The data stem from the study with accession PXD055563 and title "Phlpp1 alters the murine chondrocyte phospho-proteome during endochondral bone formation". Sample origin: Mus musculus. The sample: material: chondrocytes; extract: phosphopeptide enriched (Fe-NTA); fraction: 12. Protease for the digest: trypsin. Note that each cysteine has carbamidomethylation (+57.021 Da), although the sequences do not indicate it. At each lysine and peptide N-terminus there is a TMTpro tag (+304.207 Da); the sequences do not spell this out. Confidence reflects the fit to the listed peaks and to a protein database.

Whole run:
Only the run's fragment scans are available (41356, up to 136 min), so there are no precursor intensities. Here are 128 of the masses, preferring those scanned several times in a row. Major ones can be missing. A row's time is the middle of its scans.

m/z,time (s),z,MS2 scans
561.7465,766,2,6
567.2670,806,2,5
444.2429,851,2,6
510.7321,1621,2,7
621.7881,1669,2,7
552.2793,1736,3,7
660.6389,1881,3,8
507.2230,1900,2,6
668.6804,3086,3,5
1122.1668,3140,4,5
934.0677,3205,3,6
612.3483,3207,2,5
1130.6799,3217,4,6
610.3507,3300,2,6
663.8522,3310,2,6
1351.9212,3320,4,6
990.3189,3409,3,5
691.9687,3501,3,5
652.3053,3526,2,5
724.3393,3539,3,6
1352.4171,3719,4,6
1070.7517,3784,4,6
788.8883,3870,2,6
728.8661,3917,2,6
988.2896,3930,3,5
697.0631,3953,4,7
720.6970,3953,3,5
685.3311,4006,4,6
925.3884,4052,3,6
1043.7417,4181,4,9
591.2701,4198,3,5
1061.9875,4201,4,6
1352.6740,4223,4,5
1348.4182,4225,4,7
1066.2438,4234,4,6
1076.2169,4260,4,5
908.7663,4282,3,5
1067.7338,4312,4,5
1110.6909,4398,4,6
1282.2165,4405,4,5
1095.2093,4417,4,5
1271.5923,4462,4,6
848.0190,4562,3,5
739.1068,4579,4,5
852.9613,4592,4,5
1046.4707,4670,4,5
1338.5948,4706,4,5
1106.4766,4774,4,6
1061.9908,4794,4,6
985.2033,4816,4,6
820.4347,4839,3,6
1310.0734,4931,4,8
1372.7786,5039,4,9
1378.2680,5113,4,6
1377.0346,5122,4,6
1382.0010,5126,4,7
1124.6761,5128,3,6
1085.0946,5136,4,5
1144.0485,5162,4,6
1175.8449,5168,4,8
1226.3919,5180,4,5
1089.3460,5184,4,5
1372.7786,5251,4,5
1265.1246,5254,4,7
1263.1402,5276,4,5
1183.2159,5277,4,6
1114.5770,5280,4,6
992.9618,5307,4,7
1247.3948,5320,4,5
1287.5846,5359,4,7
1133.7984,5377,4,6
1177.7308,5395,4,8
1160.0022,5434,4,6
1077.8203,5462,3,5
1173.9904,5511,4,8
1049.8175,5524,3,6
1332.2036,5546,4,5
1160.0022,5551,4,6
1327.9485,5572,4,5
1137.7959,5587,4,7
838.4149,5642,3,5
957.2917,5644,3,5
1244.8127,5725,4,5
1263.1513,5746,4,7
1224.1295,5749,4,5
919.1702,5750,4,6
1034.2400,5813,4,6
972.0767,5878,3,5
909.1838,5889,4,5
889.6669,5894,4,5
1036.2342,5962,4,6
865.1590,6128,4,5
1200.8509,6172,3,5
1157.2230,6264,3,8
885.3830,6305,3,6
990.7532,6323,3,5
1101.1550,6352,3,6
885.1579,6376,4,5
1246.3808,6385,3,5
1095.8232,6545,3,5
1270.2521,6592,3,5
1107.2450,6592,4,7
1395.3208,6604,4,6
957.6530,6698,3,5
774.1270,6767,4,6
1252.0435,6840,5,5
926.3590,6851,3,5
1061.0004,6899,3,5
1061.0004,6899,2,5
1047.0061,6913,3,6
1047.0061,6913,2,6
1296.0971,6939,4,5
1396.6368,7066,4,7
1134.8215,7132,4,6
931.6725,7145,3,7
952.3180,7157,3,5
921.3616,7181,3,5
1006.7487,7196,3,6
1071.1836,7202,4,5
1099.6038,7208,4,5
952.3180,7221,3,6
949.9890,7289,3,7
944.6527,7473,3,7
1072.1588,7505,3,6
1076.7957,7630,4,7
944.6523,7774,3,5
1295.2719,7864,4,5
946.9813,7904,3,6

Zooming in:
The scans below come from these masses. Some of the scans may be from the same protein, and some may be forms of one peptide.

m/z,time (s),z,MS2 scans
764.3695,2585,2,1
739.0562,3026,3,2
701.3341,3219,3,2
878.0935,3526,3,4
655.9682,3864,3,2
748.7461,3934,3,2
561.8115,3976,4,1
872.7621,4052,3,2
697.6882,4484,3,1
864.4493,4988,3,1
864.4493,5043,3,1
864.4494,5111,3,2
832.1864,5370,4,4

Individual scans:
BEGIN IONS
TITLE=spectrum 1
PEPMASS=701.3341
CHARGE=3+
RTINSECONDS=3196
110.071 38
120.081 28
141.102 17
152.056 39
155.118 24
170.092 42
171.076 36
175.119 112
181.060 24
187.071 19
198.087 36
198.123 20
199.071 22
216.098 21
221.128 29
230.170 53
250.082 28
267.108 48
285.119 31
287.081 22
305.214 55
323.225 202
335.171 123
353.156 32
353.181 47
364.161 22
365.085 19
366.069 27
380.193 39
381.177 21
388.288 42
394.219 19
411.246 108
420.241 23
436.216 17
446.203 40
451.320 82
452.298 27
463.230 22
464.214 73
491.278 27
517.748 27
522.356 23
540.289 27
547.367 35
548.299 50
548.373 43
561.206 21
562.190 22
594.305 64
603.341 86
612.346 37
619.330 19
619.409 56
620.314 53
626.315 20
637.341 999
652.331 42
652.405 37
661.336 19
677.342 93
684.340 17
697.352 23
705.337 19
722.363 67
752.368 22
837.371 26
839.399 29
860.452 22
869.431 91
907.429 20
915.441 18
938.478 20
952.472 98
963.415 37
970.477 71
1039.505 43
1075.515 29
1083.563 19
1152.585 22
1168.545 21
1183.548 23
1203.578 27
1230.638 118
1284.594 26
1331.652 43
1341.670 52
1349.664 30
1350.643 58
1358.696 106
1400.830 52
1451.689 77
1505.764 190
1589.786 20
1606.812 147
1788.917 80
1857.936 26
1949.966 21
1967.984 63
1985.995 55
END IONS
Putative IDs: {"QSSLTFQS[+79.9663]SDPEHVR": "favoured, 80%", "QSSLT[+79.9663]FQSSDPEHVR": "outside chance, 10%"}
Protein: Cordon-bleu protein-like 1 (Cobll1, Q3UMF0)
Explained peaks under the best match:
ion	m/z
imm H	110.071
imm F	120.081
y1	175.119
intact tag	305.214
internal-PEH	364.161
y3-NH3	394.219
y3	411.246
internal-PEHV	463.230
y4	540.289
y5-H2O	619.330
y5-NH3	620.314
y5	637.341
y6	752.368
y7	839.399
y10-H3PO4	1183.548
y11-H3PO4	1284.594

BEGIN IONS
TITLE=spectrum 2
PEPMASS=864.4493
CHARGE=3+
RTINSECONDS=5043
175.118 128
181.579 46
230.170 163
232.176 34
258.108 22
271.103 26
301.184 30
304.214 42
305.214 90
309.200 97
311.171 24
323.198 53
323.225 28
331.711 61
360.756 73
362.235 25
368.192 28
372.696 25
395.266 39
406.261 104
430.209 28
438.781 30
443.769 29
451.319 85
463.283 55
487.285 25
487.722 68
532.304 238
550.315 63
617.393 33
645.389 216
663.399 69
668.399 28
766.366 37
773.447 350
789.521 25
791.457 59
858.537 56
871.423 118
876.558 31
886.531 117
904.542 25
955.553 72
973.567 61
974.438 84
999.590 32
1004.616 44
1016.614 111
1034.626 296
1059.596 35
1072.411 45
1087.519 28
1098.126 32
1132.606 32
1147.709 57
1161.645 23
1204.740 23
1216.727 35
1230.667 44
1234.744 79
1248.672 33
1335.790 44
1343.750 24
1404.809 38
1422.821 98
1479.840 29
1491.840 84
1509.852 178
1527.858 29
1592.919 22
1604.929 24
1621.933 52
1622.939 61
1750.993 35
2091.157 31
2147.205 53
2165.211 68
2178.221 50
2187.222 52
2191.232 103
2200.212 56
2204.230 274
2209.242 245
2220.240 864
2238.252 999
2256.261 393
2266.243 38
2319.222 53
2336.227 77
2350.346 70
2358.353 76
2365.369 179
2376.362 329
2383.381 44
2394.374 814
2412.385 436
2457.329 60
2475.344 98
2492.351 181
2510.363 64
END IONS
Putative IDs: {"TGS[+79.9663]LQLSSTSIGTSS[+79.9663]LKR": "probable, 95%", "TGS[+79.9663]LQLSSTSIGTS[+79.9663]SLKR": "outside chance, 5%"}
Protein: Cordon-bleu protein-like 1 (Cobll1, Q3UMF0)
Explained peaks under the best match:
ion	m/z
y1	175.118
y2^2	304.214
intact tag	305.214
y3^2	360.756
y4-H3PO4^2	395.266
b1	406.261
y5-H3PO4^2	438.781
b2	463.283
b3-H3PO4	532.304
b4-H3PO4	645.389
y10-H3PO4^2	668.399
b5-H3PO4	773.447
y4-H3PO4	789.521
b5	871.423
y5-H3PO4	876.558
b6-H3PO4	886.531
b7-H3PO4	973.567
y7-H3PO4	1034.626
y7	1132.606
y8-H3PO4	1147.709
b9-H3PO4	1161.645
y9-H3PO4	1234.744
b10-H3PO4	1248.672
y10-H3PO4	1335.790
y11-H3PO4	1422.821
y12-H3PO4	1509.852
y13-H3PO4	1622.939
y14-H3PO4	1750.993
b17-H3PO4	2319.222

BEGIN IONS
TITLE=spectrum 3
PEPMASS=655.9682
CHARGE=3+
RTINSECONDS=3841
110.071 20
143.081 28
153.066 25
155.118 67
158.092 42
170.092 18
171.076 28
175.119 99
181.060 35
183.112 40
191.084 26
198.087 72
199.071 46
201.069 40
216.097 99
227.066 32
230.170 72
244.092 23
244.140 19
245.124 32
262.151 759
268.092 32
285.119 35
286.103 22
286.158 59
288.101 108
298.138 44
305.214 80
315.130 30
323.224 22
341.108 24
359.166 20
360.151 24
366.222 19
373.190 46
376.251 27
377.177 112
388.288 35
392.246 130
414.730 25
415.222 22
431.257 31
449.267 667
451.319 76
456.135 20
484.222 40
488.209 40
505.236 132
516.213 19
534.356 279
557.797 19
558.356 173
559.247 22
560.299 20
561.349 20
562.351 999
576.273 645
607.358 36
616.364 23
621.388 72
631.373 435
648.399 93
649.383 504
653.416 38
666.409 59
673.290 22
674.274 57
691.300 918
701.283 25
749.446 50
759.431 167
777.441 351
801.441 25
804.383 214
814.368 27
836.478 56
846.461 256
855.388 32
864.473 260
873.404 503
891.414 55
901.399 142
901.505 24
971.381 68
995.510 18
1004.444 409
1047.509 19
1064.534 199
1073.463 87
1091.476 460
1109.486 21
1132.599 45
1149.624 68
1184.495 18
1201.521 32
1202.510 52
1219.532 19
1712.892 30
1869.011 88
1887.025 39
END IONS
Putative IDs: {"SGLSQSMS[+79.9663]IDAQDSR": "secure, 99%"}
Protein: Cordon-bleu protein-like 1 (Cobll1, Q3UMF0)
Explained peaks:
ion	m/z
y1-NH3	158.092
y1	175.119
internal-SQ-H2O	198.087
internal-SQ	216.097
internal-QD	244.092
y2-H2O	244.140
y2-NH3	245.124
y2	262.151
intact tag	305.214
internal-DAQ	315.130
y3-H2O	359.166
y3-NH3	360.151
y3	377.177
b1	392.246
b2-H2O	431.257
b2	449.267
y4-NH3	488.209
y4	505.236
a3	534.356
y5-NH3	559.247
b3	562.351
y5	576.273
a4	621.388
b4-H2O	631.373
b4	649.383
y6-H2O	673.290
y6-NH3	674.274
y6	691.300
a5	749.446
b5-H2O	759.431
b5	777.441
y7	804.383
a6	836.478
b6-H2O	846.461
b6	864.473
y8-H3PO4	873.404
y8	971.381
b7	995.510
y9-H3PO4	1004.444
b8-H3PO4	1064.534
y10-H3PO4	1091.476
y11-H3PO4	1219.532

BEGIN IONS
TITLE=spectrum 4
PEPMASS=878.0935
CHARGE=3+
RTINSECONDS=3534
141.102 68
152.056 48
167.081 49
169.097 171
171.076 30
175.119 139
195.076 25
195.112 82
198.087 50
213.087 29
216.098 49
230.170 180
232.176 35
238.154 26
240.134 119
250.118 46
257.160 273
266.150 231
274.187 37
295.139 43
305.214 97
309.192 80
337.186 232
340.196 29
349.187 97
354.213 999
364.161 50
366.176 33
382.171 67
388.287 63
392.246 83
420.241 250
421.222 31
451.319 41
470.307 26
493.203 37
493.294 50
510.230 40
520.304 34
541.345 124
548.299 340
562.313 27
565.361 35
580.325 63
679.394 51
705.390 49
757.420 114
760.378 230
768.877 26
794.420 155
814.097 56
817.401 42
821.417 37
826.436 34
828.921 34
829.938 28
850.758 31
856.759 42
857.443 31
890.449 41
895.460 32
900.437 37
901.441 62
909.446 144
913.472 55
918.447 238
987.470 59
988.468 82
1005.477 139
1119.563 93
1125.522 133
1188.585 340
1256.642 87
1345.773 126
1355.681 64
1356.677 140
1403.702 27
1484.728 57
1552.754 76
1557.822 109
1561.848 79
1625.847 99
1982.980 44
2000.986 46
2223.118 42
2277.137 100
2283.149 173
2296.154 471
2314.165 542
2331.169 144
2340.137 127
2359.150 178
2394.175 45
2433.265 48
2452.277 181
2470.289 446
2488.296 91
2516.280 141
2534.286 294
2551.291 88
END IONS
Putative IDs: {"STSVDDTDKSS[+79.9663]SEAIM[+15.9949]VR": "probable, 85%", "STSVDDTDKS[+79.9663]SSEAIM[+15.9949]VR": "outside chance, 10%"}
Protein: Cordon-bleu protein-like 1 (Cobll1, Q3UMF0)
Explained peaks under the best match:
ion	m/z
y1	175.119
y2-NH3	257.160
y2	274.187
intact tag	305.214
b1	392.246
y3	421.222
y4-CH4SO	470.307
b2	493.294
y5-CH4SO	541.345
b3-H2O	562.313
b3	580.325
b4	679.394
y10-H3PO4^2	705.390
y7-CH4SO	757.420
b5	794.420
y7	821.417
p-CH4SO^3	856.759
b11-H3PO4^2	857.443
b6	909.446
b8	1125.522
b9	1557.822
y12-H3PO4	1625.847
b14-H3PO4	2000.986

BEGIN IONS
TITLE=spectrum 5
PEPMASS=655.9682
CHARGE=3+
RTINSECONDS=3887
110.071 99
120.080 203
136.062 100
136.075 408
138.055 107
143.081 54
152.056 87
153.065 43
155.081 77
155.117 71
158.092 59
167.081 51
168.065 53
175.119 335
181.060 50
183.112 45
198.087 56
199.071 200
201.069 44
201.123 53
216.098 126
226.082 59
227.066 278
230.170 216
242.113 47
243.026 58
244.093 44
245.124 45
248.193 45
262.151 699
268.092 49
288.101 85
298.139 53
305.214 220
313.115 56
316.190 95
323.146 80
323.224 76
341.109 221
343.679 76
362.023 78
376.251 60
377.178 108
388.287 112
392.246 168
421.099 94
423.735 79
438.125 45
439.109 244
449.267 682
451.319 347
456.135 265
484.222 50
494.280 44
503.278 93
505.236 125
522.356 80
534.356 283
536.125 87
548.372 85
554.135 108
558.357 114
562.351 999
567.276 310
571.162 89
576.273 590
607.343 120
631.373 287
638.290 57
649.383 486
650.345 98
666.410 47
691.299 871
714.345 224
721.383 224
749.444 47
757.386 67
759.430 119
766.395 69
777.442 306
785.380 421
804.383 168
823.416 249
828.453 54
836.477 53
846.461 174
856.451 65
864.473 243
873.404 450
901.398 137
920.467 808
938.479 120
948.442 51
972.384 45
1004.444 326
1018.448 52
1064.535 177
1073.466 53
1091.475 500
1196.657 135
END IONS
Same precursor as scan 3. Shared peaks include that scan's b6, y1, y2, y3, y4, y5, y6 and y7.
Putative IDs: {"SGLSQSMS[+79.9663]IDAQDSR": "secure, 99%"}
Protein: Cordon-bleu protein-like 1 (Cobll1, Q3UMF0)
Explained peaks:
ion	m/z
y1-NH3	158.092
y1	175.119
internal-LS-H2O	183.112
internal-SQ-H2O	198.087
internal-LS	201.123
internal-SQ	216.098
internal-QD	244.093
y2-NH3	245.124
y2	262.151
intact tag	305.214
y3	377.178
b1	392.246
b2	449.267
y4	505.236
a3	534.356
b3	562.351
y5	576.273
b4-H2O	631.373
b4	649.383
y6	691.299
a5	749.444
b5-H2O	759.430
b5	777.442
y7	804.383
a6	836.477
b6-H2O	846.461
b6	864.473
y8-H3PO4	873.404
y9-H3PO4	1004.444
b8-H3PO4	1064.535
y10-H3PO4	1091.475

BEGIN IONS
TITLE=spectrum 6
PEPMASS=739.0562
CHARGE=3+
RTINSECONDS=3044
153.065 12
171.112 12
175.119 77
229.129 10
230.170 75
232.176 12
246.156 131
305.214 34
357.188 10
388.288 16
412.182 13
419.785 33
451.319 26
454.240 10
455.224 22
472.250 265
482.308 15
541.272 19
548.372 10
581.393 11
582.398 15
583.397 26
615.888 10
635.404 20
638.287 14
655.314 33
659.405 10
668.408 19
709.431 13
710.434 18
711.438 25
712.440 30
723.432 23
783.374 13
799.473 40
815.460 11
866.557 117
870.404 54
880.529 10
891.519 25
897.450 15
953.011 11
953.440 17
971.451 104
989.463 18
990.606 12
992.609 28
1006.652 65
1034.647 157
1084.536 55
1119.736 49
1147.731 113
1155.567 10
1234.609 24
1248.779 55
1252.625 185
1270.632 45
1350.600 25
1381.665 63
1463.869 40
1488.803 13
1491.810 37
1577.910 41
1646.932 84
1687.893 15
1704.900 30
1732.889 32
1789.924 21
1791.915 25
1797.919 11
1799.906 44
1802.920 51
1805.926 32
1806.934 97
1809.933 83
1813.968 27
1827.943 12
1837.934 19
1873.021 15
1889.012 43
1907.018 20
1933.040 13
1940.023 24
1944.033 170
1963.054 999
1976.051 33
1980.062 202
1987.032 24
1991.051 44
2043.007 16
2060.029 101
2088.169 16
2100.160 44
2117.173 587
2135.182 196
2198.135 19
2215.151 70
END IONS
Putative IDs: {"SAPRT[+79.9663]PAMQPAGSAGK": "uncertain, 55%", "S[+79.9663]APRTPAMQPAGSAGK": "outside chance, 30%"}
Protein: Cordon-bleu protein-like 1 (Cobll1, Q3UMF0)
Explained peaks under the best match:
ion	m/z
intact tag	305.214
y1	451.319
y5	723.432
b5-H3PO4	799.473
y7	891.519
b5	897.450
y15-H2O	1805.926
p	2215.151

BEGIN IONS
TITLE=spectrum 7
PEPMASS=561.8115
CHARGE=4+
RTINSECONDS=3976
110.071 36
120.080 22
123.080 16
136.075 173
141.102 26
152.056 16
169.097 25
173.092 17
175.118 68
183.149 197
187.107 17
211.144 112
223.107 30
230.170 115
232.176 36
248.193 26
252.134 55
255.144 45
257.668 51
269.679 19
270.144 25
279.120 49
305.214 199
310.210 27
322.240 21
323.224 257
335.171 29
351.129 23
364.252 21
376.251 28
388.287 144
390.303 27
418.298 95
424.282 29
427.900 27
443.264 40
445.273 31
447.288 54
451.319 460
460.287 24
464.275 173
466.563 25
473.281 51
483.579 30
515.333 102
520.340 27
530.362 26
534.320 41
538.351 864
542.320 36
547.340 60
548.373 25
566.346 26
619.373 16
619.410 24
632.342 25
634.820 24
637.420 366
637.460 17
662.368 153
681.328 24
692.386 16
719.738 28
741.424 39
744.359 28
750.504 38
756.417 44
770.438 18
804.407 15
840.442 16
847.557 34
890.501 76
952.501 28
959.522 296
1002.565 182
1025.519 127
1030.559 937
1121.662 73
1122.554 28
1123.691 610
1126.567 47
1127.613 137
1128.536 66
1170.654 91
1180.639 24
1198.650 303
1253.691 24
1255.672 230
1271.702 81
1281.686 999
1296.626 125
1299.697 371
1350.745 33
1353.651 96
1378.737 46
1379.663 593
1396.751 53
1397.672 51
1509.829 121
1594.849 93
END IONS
Putative IDs: {"REQTAS[+79.9663]APATPLVSK": "secure, 98%"}
Protein: Cordon-bleu protein-like 1 (Cobll1, Q3UMF0)
Explained peaks:
ion	m/z
internal-AP-CO	141.102
internal-AP	169.097
internal-TA	173.092
internal-PL-CO	183.149
internal-VS	187.107
internal-PL	211.144
internal-PAT-H2O	252.134
y2^2	269.679
internal-PAT	270.144
intact tag	305.214
y3-H2O^2	310.210
y5^2	424.282
y1	451.319
y2-H2O	520.340
y2	538.351
y3-H2O	619.410
y3	637.420
y4	750.504
b12^2	804.407
y5	847.557
b5	890.501
b6-H3PO4	959.522
b7-H3PO4	1030.559
b8-H3PO4	1127.613
b7	1128.536
b9-H3PO4	1198.650
b9	1296.626
b10-H3PO4	1299.697
b10-H2O	1379.663
b11-H3PO4	1396.751
b10	1397.672
b12-H3PO4	1509.829

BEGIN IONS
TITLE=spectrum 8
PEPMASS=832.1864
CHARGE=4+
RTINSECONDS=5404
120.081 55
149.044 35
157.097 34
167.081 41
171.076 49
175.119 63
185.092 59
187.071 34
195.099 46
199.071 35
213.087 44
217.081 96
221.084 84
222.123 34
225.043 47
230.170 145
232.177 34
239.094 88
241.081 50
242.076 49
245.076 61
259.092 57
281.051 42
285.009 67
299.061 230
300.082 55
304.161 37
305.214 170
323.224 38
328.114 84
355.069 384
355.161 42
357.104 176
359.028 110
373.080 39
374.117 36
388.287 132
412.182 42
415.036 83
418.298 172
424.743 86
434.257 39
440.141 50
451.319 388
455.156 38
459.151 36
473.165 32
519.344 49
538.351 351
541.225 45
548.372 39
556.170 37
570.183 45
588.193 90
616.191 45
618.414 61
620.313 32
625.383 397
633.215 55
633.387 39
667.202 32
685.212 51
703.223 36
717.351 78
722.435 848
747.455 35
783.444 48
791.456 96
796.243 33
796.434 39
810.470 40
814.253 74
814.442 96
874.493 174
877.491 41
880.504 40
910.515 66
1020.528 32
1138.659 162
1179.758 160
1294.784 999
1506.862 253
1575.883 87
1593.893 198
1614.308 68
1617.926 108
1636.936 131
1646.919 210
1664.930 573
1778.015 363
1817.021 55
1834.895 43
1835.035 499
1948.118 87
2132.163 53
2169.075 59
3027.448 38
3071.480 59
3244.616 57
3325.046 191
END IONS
Putative IDs: {"ITVEKDPDSALGIS[+79.9663]DGETSPSSK": "probable, 90%", "ITVEKDPDSALGISDGETS[+79.9663]PSSK": "outside chance, 10%"}
Protein: Cordon-bleu protein-like 1 (Cobll1, Q3UMF0)
Explained peaks under the best match:
ion	m/z
internal-SP-CO	157.097
internal-SP-H2O	167.081
internal-SP	185.092
internal-GE	187.071
internal-DP	213.087
intact tag	305.214
internal-DPD	328.114
b1	418.298
y1	451.319
b2	519.344
y2	538.351
b3	618.414
y3	625.383
y4	722.435
b4	747.455
y5-H2O	791.456
b11-H2O^2	880.504
y6	910.515
b5	1179.758
b6	1294.784
b8	1506.862
b9-H2O	1575.883
b9	1593.893
a10	1636.936
b10-H2O	1646.919
b10	1664.930
b11	1778.015
b12-H2O	1817.021
b12	1835.035
b13	1948.118
b15-H3PO4	2132.163

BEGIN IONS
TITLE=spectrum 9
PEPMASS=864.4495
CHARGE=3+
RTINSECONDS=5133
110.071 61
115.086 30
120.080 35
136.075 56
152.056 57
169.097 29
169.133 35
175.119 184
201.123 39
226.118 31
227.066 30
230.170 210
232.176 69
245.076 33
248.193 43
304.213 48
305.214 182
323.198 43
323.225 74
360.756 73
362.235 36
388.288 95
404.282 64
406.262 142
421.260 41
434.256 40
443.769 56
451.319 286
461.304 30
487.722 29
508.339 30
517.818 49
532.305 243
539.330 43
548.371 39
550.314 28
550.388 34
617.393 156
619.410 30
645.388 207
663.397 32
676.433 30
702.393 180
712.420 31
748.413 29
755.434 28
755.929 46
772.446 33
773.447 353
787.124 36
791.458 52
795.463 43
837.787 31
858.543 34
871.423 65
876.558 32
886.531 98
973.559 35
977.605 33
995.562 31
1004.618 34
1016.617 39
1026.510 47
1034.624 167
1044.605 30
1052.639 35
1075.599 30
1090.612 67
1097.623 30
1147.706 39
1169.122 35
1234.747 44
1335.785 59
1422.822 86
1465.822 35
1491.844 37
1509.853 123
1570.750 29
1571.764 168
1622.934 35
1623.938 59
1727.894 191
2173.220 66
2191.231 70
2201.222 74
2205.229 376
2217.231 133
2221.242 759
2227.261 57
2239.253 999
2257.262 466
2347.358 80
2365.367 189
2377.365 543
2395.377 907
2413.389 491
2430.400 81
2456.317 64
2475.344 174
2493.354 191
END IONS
The same precursor as scan 2, but 2 min later. Recurring here: scan 2's b1, b5, y1, y2^2 and y3^2.
Putative IDs: {"TGS[+79.9663]LQLSSTSIGTSS[+79.9663]LKR": "uncertain, 50%", "TGS[+79.9663]LQLSSTSIGTS[+79.9663]SLKR": "outside chance, 35%", "TGS[+79.9663]LQLSSTSIGT[+79.9663]SSLKR": "outside chance, 10%"}
Protein: Cordon-bleu protein-like 1 (Cobll1, Q3UMF0)
Explained peaks under the best match:
ion	m/z
y1	175.119
y2^2	304.213
intact tag	305.214
y3^2	360.756
b1	406.262
y7-H3PO4^2	517.818
b3-H3PO4	532.305
b4-H3PO4	645.388
y12-H3PO4^2	755.434
y12-H3PO4^2 isotope	755.929
b5-H3PO4	773.447
b5	871.423
y5-H3PO4	876.558
b6-H3PO4	886.531
b7-H3PO4	973.559
y6-H3PO4	977.605
y7-H3PO4	1034.624
y8-H3PO4	1147.706
y9-H3PO4	1234.747
y10-H3PO4	1335.785
y11-H3PO4	1422.822
y12-H3PO4	1509.853
y13-H3PO4	1622.934
y13-H3PO4 isotope	1623.938

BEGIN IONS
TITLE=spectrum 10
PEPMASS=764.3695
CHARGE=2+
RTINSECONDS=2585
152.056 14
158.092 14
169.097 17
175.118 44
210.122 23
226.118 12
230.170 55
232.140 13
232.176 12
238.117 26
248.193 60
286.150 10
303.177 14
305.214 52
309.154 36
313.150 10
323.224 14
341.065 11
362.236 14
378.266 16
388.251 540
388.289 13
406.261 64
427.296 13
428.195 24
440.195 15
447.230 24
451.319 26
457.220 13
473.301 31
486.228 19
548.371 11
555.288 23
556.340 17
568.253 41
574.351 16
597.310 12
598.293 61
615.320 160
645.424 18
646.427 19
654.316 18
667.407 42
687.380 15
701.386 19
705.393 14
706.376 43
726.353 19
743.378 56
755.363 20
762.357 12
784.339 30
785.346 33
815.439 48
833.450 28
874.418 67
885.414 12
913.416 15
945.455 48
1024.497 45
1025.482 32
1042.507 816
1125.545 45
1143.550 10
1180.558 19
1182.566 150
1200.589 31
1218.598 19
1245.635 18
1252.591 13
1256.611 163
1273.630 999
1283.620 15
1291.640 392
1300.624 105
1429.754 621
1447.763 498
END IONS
Putative IDs: {"T[+79.9663]PAMQPAGSAGR": "secure, 99%"}
Protein: a variant or close relative of Cordon-bleu protein-like 1 (Cobll1, Q3UMF0)
Explained peaks:
ion	m/z
y1-NH3	158.092
y1	175.118
internal-PAG	226.118
y2	232.140
y3-NH3	286.150
y3	303.177
intact tag	305.214
internal-PAGS	313.150
internal-PAMQ	428.195
y5	447.230
b1	486.228
a2	555.288
b3-H3PO4	556.340
y7-H2O	597.310
y7-NH3	598.293
y7	615.320
b3	654.316
b4-H3PO4	687.380
y8-NH3	726.353
y8	743.378
p-H2O^2	755.363
b5-H3PO4	815.439
y9	874.418
b5	913.416
y10	945.455
y11-H2O	1024.497
y11-NH3	1025.482
y11	1042.507

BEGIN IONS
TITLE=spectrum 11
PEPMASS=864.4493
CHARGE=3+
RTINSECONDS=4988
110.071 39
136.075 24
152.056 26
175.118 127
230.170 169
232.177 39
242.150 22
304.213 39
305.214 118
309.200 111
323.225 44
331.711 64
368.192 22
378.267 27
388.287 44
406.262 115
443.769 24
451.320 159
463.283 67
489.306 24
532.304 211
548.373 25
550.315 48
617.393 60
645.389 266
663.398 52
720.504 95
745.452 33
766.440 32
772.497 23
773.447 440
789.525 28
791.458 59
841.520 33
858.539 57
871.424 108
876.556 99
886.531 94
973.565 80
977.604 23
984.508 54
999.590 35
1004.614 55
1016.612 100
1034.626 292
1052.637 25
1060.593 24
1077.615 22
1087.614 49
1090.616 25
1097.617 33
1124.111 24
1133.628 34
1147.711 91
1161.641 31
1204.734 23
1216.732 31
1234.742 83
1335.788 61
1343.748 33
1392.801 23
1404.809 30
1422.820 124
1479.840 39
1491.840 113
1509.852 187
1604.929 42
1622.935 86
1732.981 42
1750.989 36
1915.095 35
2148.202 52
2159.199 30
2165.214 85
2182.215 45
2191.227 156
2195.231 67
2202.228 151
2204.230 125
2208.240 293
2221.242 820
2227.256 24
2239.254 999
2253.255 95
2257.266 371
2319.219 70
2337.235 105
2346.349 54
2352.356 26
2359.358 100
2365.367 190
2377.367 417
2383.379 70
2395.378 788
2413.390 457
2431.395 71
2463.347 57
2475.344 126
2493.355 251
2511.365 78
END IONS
Same precursor as scan 2. Recurring here: scan 2's b1, b2, b5, y1 and y2^2.
Putative IDs: {"TGS[+79.9663]LQLSSTSIGTSS[+79.9663]LKR": "favoured, 80%", "TGS[+79.9663]LQLSSTSIGTS[+79.9663]SLKR": "outside chance, 20%"}
Protein: Cordon-bleu protein-like 1 (Cobll1, Q3UMF0)
Explained peaks under the best match:
ion	m/z
y1	175.118
y2^2	304.213
intact tag	305.214
a1	378.267
b1	406.262
b2	463.283
y6-H3PO4^2	489.306
b3-H3PO4	532.304
b4-H3PO4	645.389
y3	720.504
b5-H3PO4	773.447
y4-H3PO4	789.525
b5	871.424
y5-H3PO4	876.556
b6-H3PO4	886.531
b7-H3PO4	973.565
y6-H3PO4	977.604
b6	984.508
y7-H3PO4	1034.626
b8-H3PO4	1060.593
y8-H3PO4	1147.711
b9-H3PO4	1161.641
y9-H3PO4	1234.742
y10-H3PO4	1335.788
y11-H3PO4	1422.820
y12-H3PO4	1509.852
y13-H3PO4	1622.935
y14-H3PO4	1750.989

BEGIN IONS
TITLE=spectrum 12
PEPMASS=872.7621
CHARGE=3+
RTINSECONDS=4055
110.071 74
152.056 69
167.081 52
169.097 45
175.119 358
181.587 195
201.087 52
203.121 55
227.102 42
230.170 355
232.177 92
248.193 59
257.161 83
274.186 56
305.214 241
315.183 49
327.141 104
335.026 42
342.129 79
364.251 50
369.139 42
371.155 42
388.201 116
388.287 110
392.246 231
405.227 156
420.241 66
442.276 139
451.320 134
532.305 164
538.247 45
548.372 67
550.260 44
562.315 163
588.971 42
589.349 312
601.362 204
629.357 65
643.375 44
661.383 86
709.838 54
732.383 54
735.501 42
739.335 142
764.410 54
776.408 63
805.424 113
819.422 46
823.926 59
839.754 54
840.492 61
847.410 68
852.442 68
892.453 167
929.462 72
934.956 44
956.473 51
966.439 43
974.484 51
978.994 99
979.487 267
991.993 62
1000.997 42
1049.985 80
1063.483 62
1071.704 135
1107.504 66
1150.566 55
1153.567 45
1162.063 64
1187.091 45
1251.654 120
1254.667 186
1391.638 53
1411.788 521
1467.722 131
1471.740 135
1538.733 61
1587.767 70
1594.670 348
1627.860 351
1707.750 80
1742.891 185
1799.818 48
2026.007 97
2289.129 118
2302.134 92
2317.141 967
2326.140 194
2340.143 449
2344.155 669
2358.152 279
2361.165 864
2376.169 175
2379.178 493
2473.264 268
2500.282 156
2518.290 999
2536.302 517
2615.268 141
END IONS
Against scan 4, the neutral mass is about 15.99 Da lighter. Recurring here: that scan's b1, y1 and y2. Moved by the same mass: that scan's y3 to 405.227, y7 to 805.424.
Putative IDs: {"STS[+79.9663]VDDTDKSSSEAIMVR": "uncertain, 60%", "ST[+79.9663]SVDDTDKSSSEAIMVR": "outside chance, 35%"}
Protein: Cordon-bleu protein-like 1 (Cobll1, Q3UMF0)
Explained peaks under the best match:
ion	m/z
y1	175.119
y2-NH3	257.161
y2	274.186
intact tag	305.214
a1	364.251
y3-NH3	388.201
b1	392.246
y3	405.227
b3-H3PO4	562.315
y5	589.349
b4-H3PO4	661.383
internal-DTDK	764.410
b5-H3PO4	776.408
y7	805.424
y8	892.453
y14^2	929.462
y15^2	978.994
y9	979.487
b14-H3PO4^2	1000.997
b14^2	1049.985
b8-H3PO4	1107.504
y10	1411.788
y12	1627.860
y13	1742.891
y16-H3PO4	2026.007

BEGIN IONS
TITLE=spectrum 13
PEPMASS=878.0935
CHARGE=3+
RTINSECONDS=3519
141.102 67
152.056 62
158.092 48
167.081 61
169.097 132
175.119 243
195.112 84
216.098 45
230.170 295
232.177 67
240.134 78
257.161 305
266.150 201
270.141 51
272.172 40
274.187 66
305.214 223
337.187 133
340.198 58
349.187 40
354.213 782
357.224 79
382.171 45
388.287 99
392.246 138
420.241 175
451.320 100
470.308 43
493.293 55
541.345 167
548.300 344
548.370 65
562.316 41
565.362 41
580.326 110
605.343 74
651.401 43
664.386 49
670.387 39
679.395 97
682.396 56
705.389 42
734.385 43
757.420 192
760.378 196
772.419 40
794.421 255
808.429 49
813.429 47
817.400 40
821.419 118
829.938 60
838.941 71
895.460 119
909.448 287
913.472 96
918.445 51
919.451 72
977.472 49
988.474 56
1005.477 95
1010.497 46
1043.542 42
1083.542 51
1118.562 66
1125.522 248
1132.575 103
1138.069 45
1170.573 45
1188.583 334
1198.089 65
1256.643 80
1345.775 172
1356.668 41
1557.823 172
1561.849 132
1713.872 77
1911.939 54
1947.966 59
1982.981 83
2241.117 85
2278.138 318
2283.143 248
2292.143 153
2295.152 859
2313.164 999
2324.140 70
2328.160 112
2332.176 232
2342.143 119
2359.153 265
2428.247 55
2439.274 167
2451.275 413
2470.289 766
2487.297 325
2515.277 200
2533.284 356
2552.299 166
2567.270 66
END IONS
The same precursor as scan 4 and at about the same time. The peaks in common include that scan's b4, b5, b6, b8, b9, y1, y2 and y7.
Putative IDs: {"STSVDDTDKSS[+79.9663]SEAIM[+15.9949]VR": "favoured, 65%", "STSVDDTDKS[+79.9663]SSEAIM[+15.9949]VR": "outside chance, 30%"}
Protein: Cordon-bleu protein-like 1 (Cobll1, Q3UMF0)
Explained peaks under the best match:
ion	m/z
y1-NH3	158.092
y1	175.119
y2-NH3	257.161
y2	274.187
intact tag	305.214
y3-CH4SO	357.224
b1	392.246
y4-CH4SO	470.308
b2	493.293
y5-CH4SO	541.345
b3-H2O	562.316
b3	580.326
y5	605.343
a4	651.401
y6-CH4SO	670.387
b4	679.395
y10-H3PO4^2	705.389
y6	734.385
y7-CH4SO	757.420
b5	794.421
y12-H3PO4^2	813.429
y7	821.419
b6	909.448
y9-H3PO4	977.472
b7	1010.497
b8	1125.522
b9	1557.823
b11-H3PO4	1713.872

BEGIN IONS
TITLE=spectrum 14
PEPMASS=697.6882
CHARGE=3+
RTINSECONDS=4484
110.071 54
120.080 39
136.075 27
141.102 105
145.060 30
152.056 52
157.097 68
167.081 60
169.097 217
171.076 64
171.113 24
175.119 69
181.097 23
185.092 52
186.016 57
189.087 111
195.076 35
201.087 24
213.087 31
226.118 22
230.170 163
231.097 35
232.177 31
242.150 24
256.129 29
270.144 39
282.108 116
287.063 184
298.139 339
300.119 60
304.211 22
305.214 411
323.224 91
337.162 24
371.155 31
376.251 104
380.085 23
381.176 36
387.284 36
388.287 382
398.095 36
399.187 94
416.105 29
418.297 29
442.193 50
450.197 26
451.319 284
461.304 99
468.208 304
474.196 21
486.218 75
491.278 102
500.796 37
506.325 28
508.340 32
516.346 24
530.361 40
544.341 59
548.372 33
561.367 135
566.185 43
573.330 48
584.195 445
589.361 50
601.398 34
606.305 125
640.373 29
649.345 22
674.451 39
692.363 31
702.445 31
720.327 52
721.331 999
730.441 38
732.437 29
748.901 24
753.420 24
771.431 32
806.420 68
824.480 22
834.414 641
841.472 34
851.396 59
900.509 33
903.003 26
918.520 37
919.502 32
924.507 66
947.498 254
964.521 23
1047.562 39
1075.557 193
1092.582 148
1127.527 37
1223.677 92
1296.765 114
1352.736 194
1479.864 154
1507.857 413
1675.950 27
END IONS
Putative IDs: {"ADDDIIQKPAET[+79.9663]S": "favoured, 70%", "ADDDIIQKPAETS[+79.9663]": "outside chance, 25%"}
Protein: Cordon-bleu protein-like 1 (Cobll1, Q3UMF0)
Explained peaks under the best match:
ion	m/z
internal-PA-CO	141.102
internal-PA	169.097
y2-H3PO4	189.087
internal-AE	201.087
internal-IQ	242.150
y2	287.063
internal-PAE	298.139
intact tag	305.214
b1	376.251
y3-H2O	398.095
y3	416.105
y5-H3PO4	486.218
b2	491.278
internal-KP	530.361
internal-QK	561.367
y5-H2O	566.185
y5	584.195
internal-KPA	601.398
b3	606.305
internal-IQK	674.451
b4	721.331
internal-KPAE	730.441
a5	806.420
b5	834.414
b11^2	903.003
y6-H3PO4	918.520
a6	919.502
b6	947.498
a7	1047.562
b7	1075.557
y7-NH3	1127.527
a8	1479.864
b8	1507.857
b10	1675.950

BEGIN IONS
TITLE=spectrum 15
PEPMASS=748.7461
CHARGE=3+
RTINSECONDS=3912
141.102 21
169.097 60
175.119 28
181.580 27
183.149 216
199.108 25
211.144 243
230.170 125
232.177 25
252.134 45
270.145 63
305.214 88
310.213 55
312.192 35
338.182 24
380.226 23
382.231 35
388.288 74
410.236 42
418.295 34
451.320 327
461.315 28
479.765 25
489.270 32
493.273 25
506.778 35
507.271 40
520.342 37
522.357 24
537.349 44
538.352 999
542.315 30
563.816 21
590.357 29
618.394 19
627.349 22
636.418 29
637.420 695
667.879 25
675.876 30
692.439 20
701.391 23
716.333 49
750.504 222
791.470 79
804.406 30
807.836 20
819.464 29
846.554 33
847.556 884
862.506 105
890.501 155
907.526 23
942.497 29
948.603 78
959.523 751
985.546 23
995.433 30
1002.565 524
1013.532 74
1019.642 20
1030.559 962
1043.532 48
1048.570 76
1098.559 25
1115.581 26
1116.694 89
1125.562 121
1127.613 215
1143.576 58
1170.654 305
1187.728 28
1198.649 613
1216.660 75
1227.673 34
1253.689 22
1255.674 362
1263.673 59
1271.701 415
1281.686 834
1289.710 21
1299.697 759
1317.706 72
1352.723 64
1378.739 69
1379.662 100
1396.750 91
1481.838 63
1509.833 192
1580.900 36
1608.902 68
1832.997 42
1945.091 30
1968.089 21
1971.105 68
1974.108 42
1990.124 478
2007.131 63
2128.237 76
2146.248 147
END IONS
The same neutral mass as scan 7, at another charge. Shared peaks include that scan's b5, b12^2, y1, y2, y3, y4 and y5.
Putative IDs: {"REQTAS[+79.9663]APATPLVSK": "secure, 99%"}
Protein: Cordon-bleu protein-like 1 (Cobll1, Q3UMF0)
Explained peaks:
ion	m/z
internal-AP-CO	141.102
internal-AP	169.097
internal-PL-CO	183.149
internal-TP	199.108
internal-PL	211.144
internal-PAT-H2O	252.134
internal-PAT	270.145
intact tag	305.214
internal-PLV	310.213
internal-TPL	312.192
b4^2	410.236
y1	451.320
b1	461.315
y2-H2O	520.342
y2	538.352
b2	590.357
y3	637.420
b3-NH3	701.391
y4	750.504
a4	791.470
b12^2	804.406
b4	819.464
y5	847.556
a5	862.506
b5	890.501
y6	948.603
b6-H3PO4	959.523
y7	1019.642
b7-H3PO4	1030.559
y8	1116.694
b8-H3PO4	1127.613
y9	1187.728
b9-H3PO4	1198.649
b10-H3PO4	1299.697
b10-H2O	1379.662
b11-H3PO4	1396.750
b12-H3PO4	1509.833
b13-H3PO4	1608.902

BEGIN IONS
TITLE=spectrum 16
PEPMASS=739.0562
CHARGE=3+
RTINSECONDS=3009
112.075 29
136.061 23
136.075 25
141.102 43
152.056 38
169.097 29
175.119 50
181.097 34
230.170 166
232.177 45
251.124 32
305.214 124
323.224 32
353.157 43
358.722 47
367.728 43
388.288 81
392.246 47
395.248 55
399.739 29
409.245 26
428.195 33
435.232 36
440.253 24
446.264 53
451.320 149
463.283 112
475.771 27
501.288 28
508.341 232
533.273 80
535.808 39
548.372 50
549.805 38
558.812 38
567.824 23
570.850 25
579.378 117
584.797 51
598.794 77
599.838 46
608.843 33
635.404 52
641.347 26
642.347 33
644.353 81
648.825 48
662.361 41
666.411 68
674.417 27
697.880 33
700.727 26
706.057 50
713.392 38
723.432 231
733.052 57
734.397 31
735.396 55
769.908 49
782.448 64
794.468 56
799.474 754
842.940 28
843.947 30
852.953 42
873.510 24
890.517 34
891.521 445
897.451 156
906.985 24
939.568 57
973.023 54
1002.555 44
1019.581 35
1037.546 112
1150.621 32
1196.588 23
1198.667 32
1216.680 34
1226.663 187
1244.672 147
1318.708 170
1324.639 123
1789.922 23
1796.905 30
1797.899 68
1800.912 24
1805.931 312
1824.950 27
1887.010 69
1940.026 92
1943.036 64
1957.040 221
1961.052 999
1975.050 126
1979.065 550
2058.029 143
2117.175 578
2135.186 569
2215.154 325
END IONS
Putative IDs: {"SAPRT[+79.9663]PAMQPAGSAGK": "secure, 99%"}
Protein: Cordon-bleu protein-like 1 (Cobll1, Q3UMF0)
Explained peaks:
ion	m/z
intact tag	305.214
b4^2	358.722
b1	392.246
internal-PAMQ	428.195
y7^2	446.264
y1	451.320
b2	463.283
y8-H2O^2	501.288
y2	508.341
b7^2	533.273
b8-H3PO4^2	549.805
y3	579.378
b8^2	598.794
b10-H3PO4^2	662.361
y4	666.411
b11-H3PO4^2	697.880
y5	723.432
p-H2O^3	733.052
b13-H3PO4^2	769.908
y6	794.468
b5-H3PO4	799.474
y7-H2O	873.510
y7	891.521
b5	897.451
y8-NH3	1002.555
y8	1019.581
y9	1150.621
b8	1196.588
b9-H3PO4	1226.663
y11	1318.708
b9	1324.639
p	2215.154

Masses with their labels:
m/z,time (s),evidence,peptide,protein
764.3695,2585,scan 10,T[+79.9663]PAMQPAGSAGR,a variant or close relative of Cobll1
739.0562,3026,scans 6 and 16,SAPRT[+79.9663]PAMQPAGSAGK,Cobll1
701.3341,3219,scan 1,QSSLTFQS[+79.9663]SDPEHVR (site uncertain),Cobll1
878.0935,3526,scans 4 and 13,STSVDDTDKSS[+79.9663]SEAIM[+15.9949]VR (site uncertain),Cobll1
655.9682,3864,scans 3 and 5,SGLSQSMS[+79.9663]IDAQDSR,Cobll1
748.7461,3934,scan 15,REQTAS[+79.9663]APATPLVSK,Cobll1
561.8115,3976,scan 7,REQTAS[+79.9663]APATPLVSK,Cobll1
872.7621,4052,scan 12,STS[+79.9663]VDDTDKSSSEAIMVR (site uncertain),Cobll1
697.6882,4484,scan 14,ADDDIIQKPAET[+79.9663]S (site uncertain),Cobll1
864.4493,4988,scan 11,TGS[+79.9663]LQLSSTSIGTSS[+79.9663]LKR (site uncertain),Cobll1
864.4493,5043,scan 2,TGS[+79.9663]LQLSSTSIGTSS[+79.9663]LKR (site uncertain),Cobll1
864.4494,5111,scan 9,TGS[+79.9663]LQLSSTSIGTSS[+79.9663]LKR (site uncertain),Cobll1
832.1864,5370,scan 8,ITVEKDPDSALGIS[+79.9663]DGETSPSSK (site uncertain),Cobll1

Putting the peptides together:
- Scans 1, 2, 3, 4, 5, 6, 7, 8, 9, 10, 11, 12, 13, 14, 15 and 16: 9 peptides of Cordon-bleu protein-like 1 (Cobll1, Q3UMF0) or of its close relatives.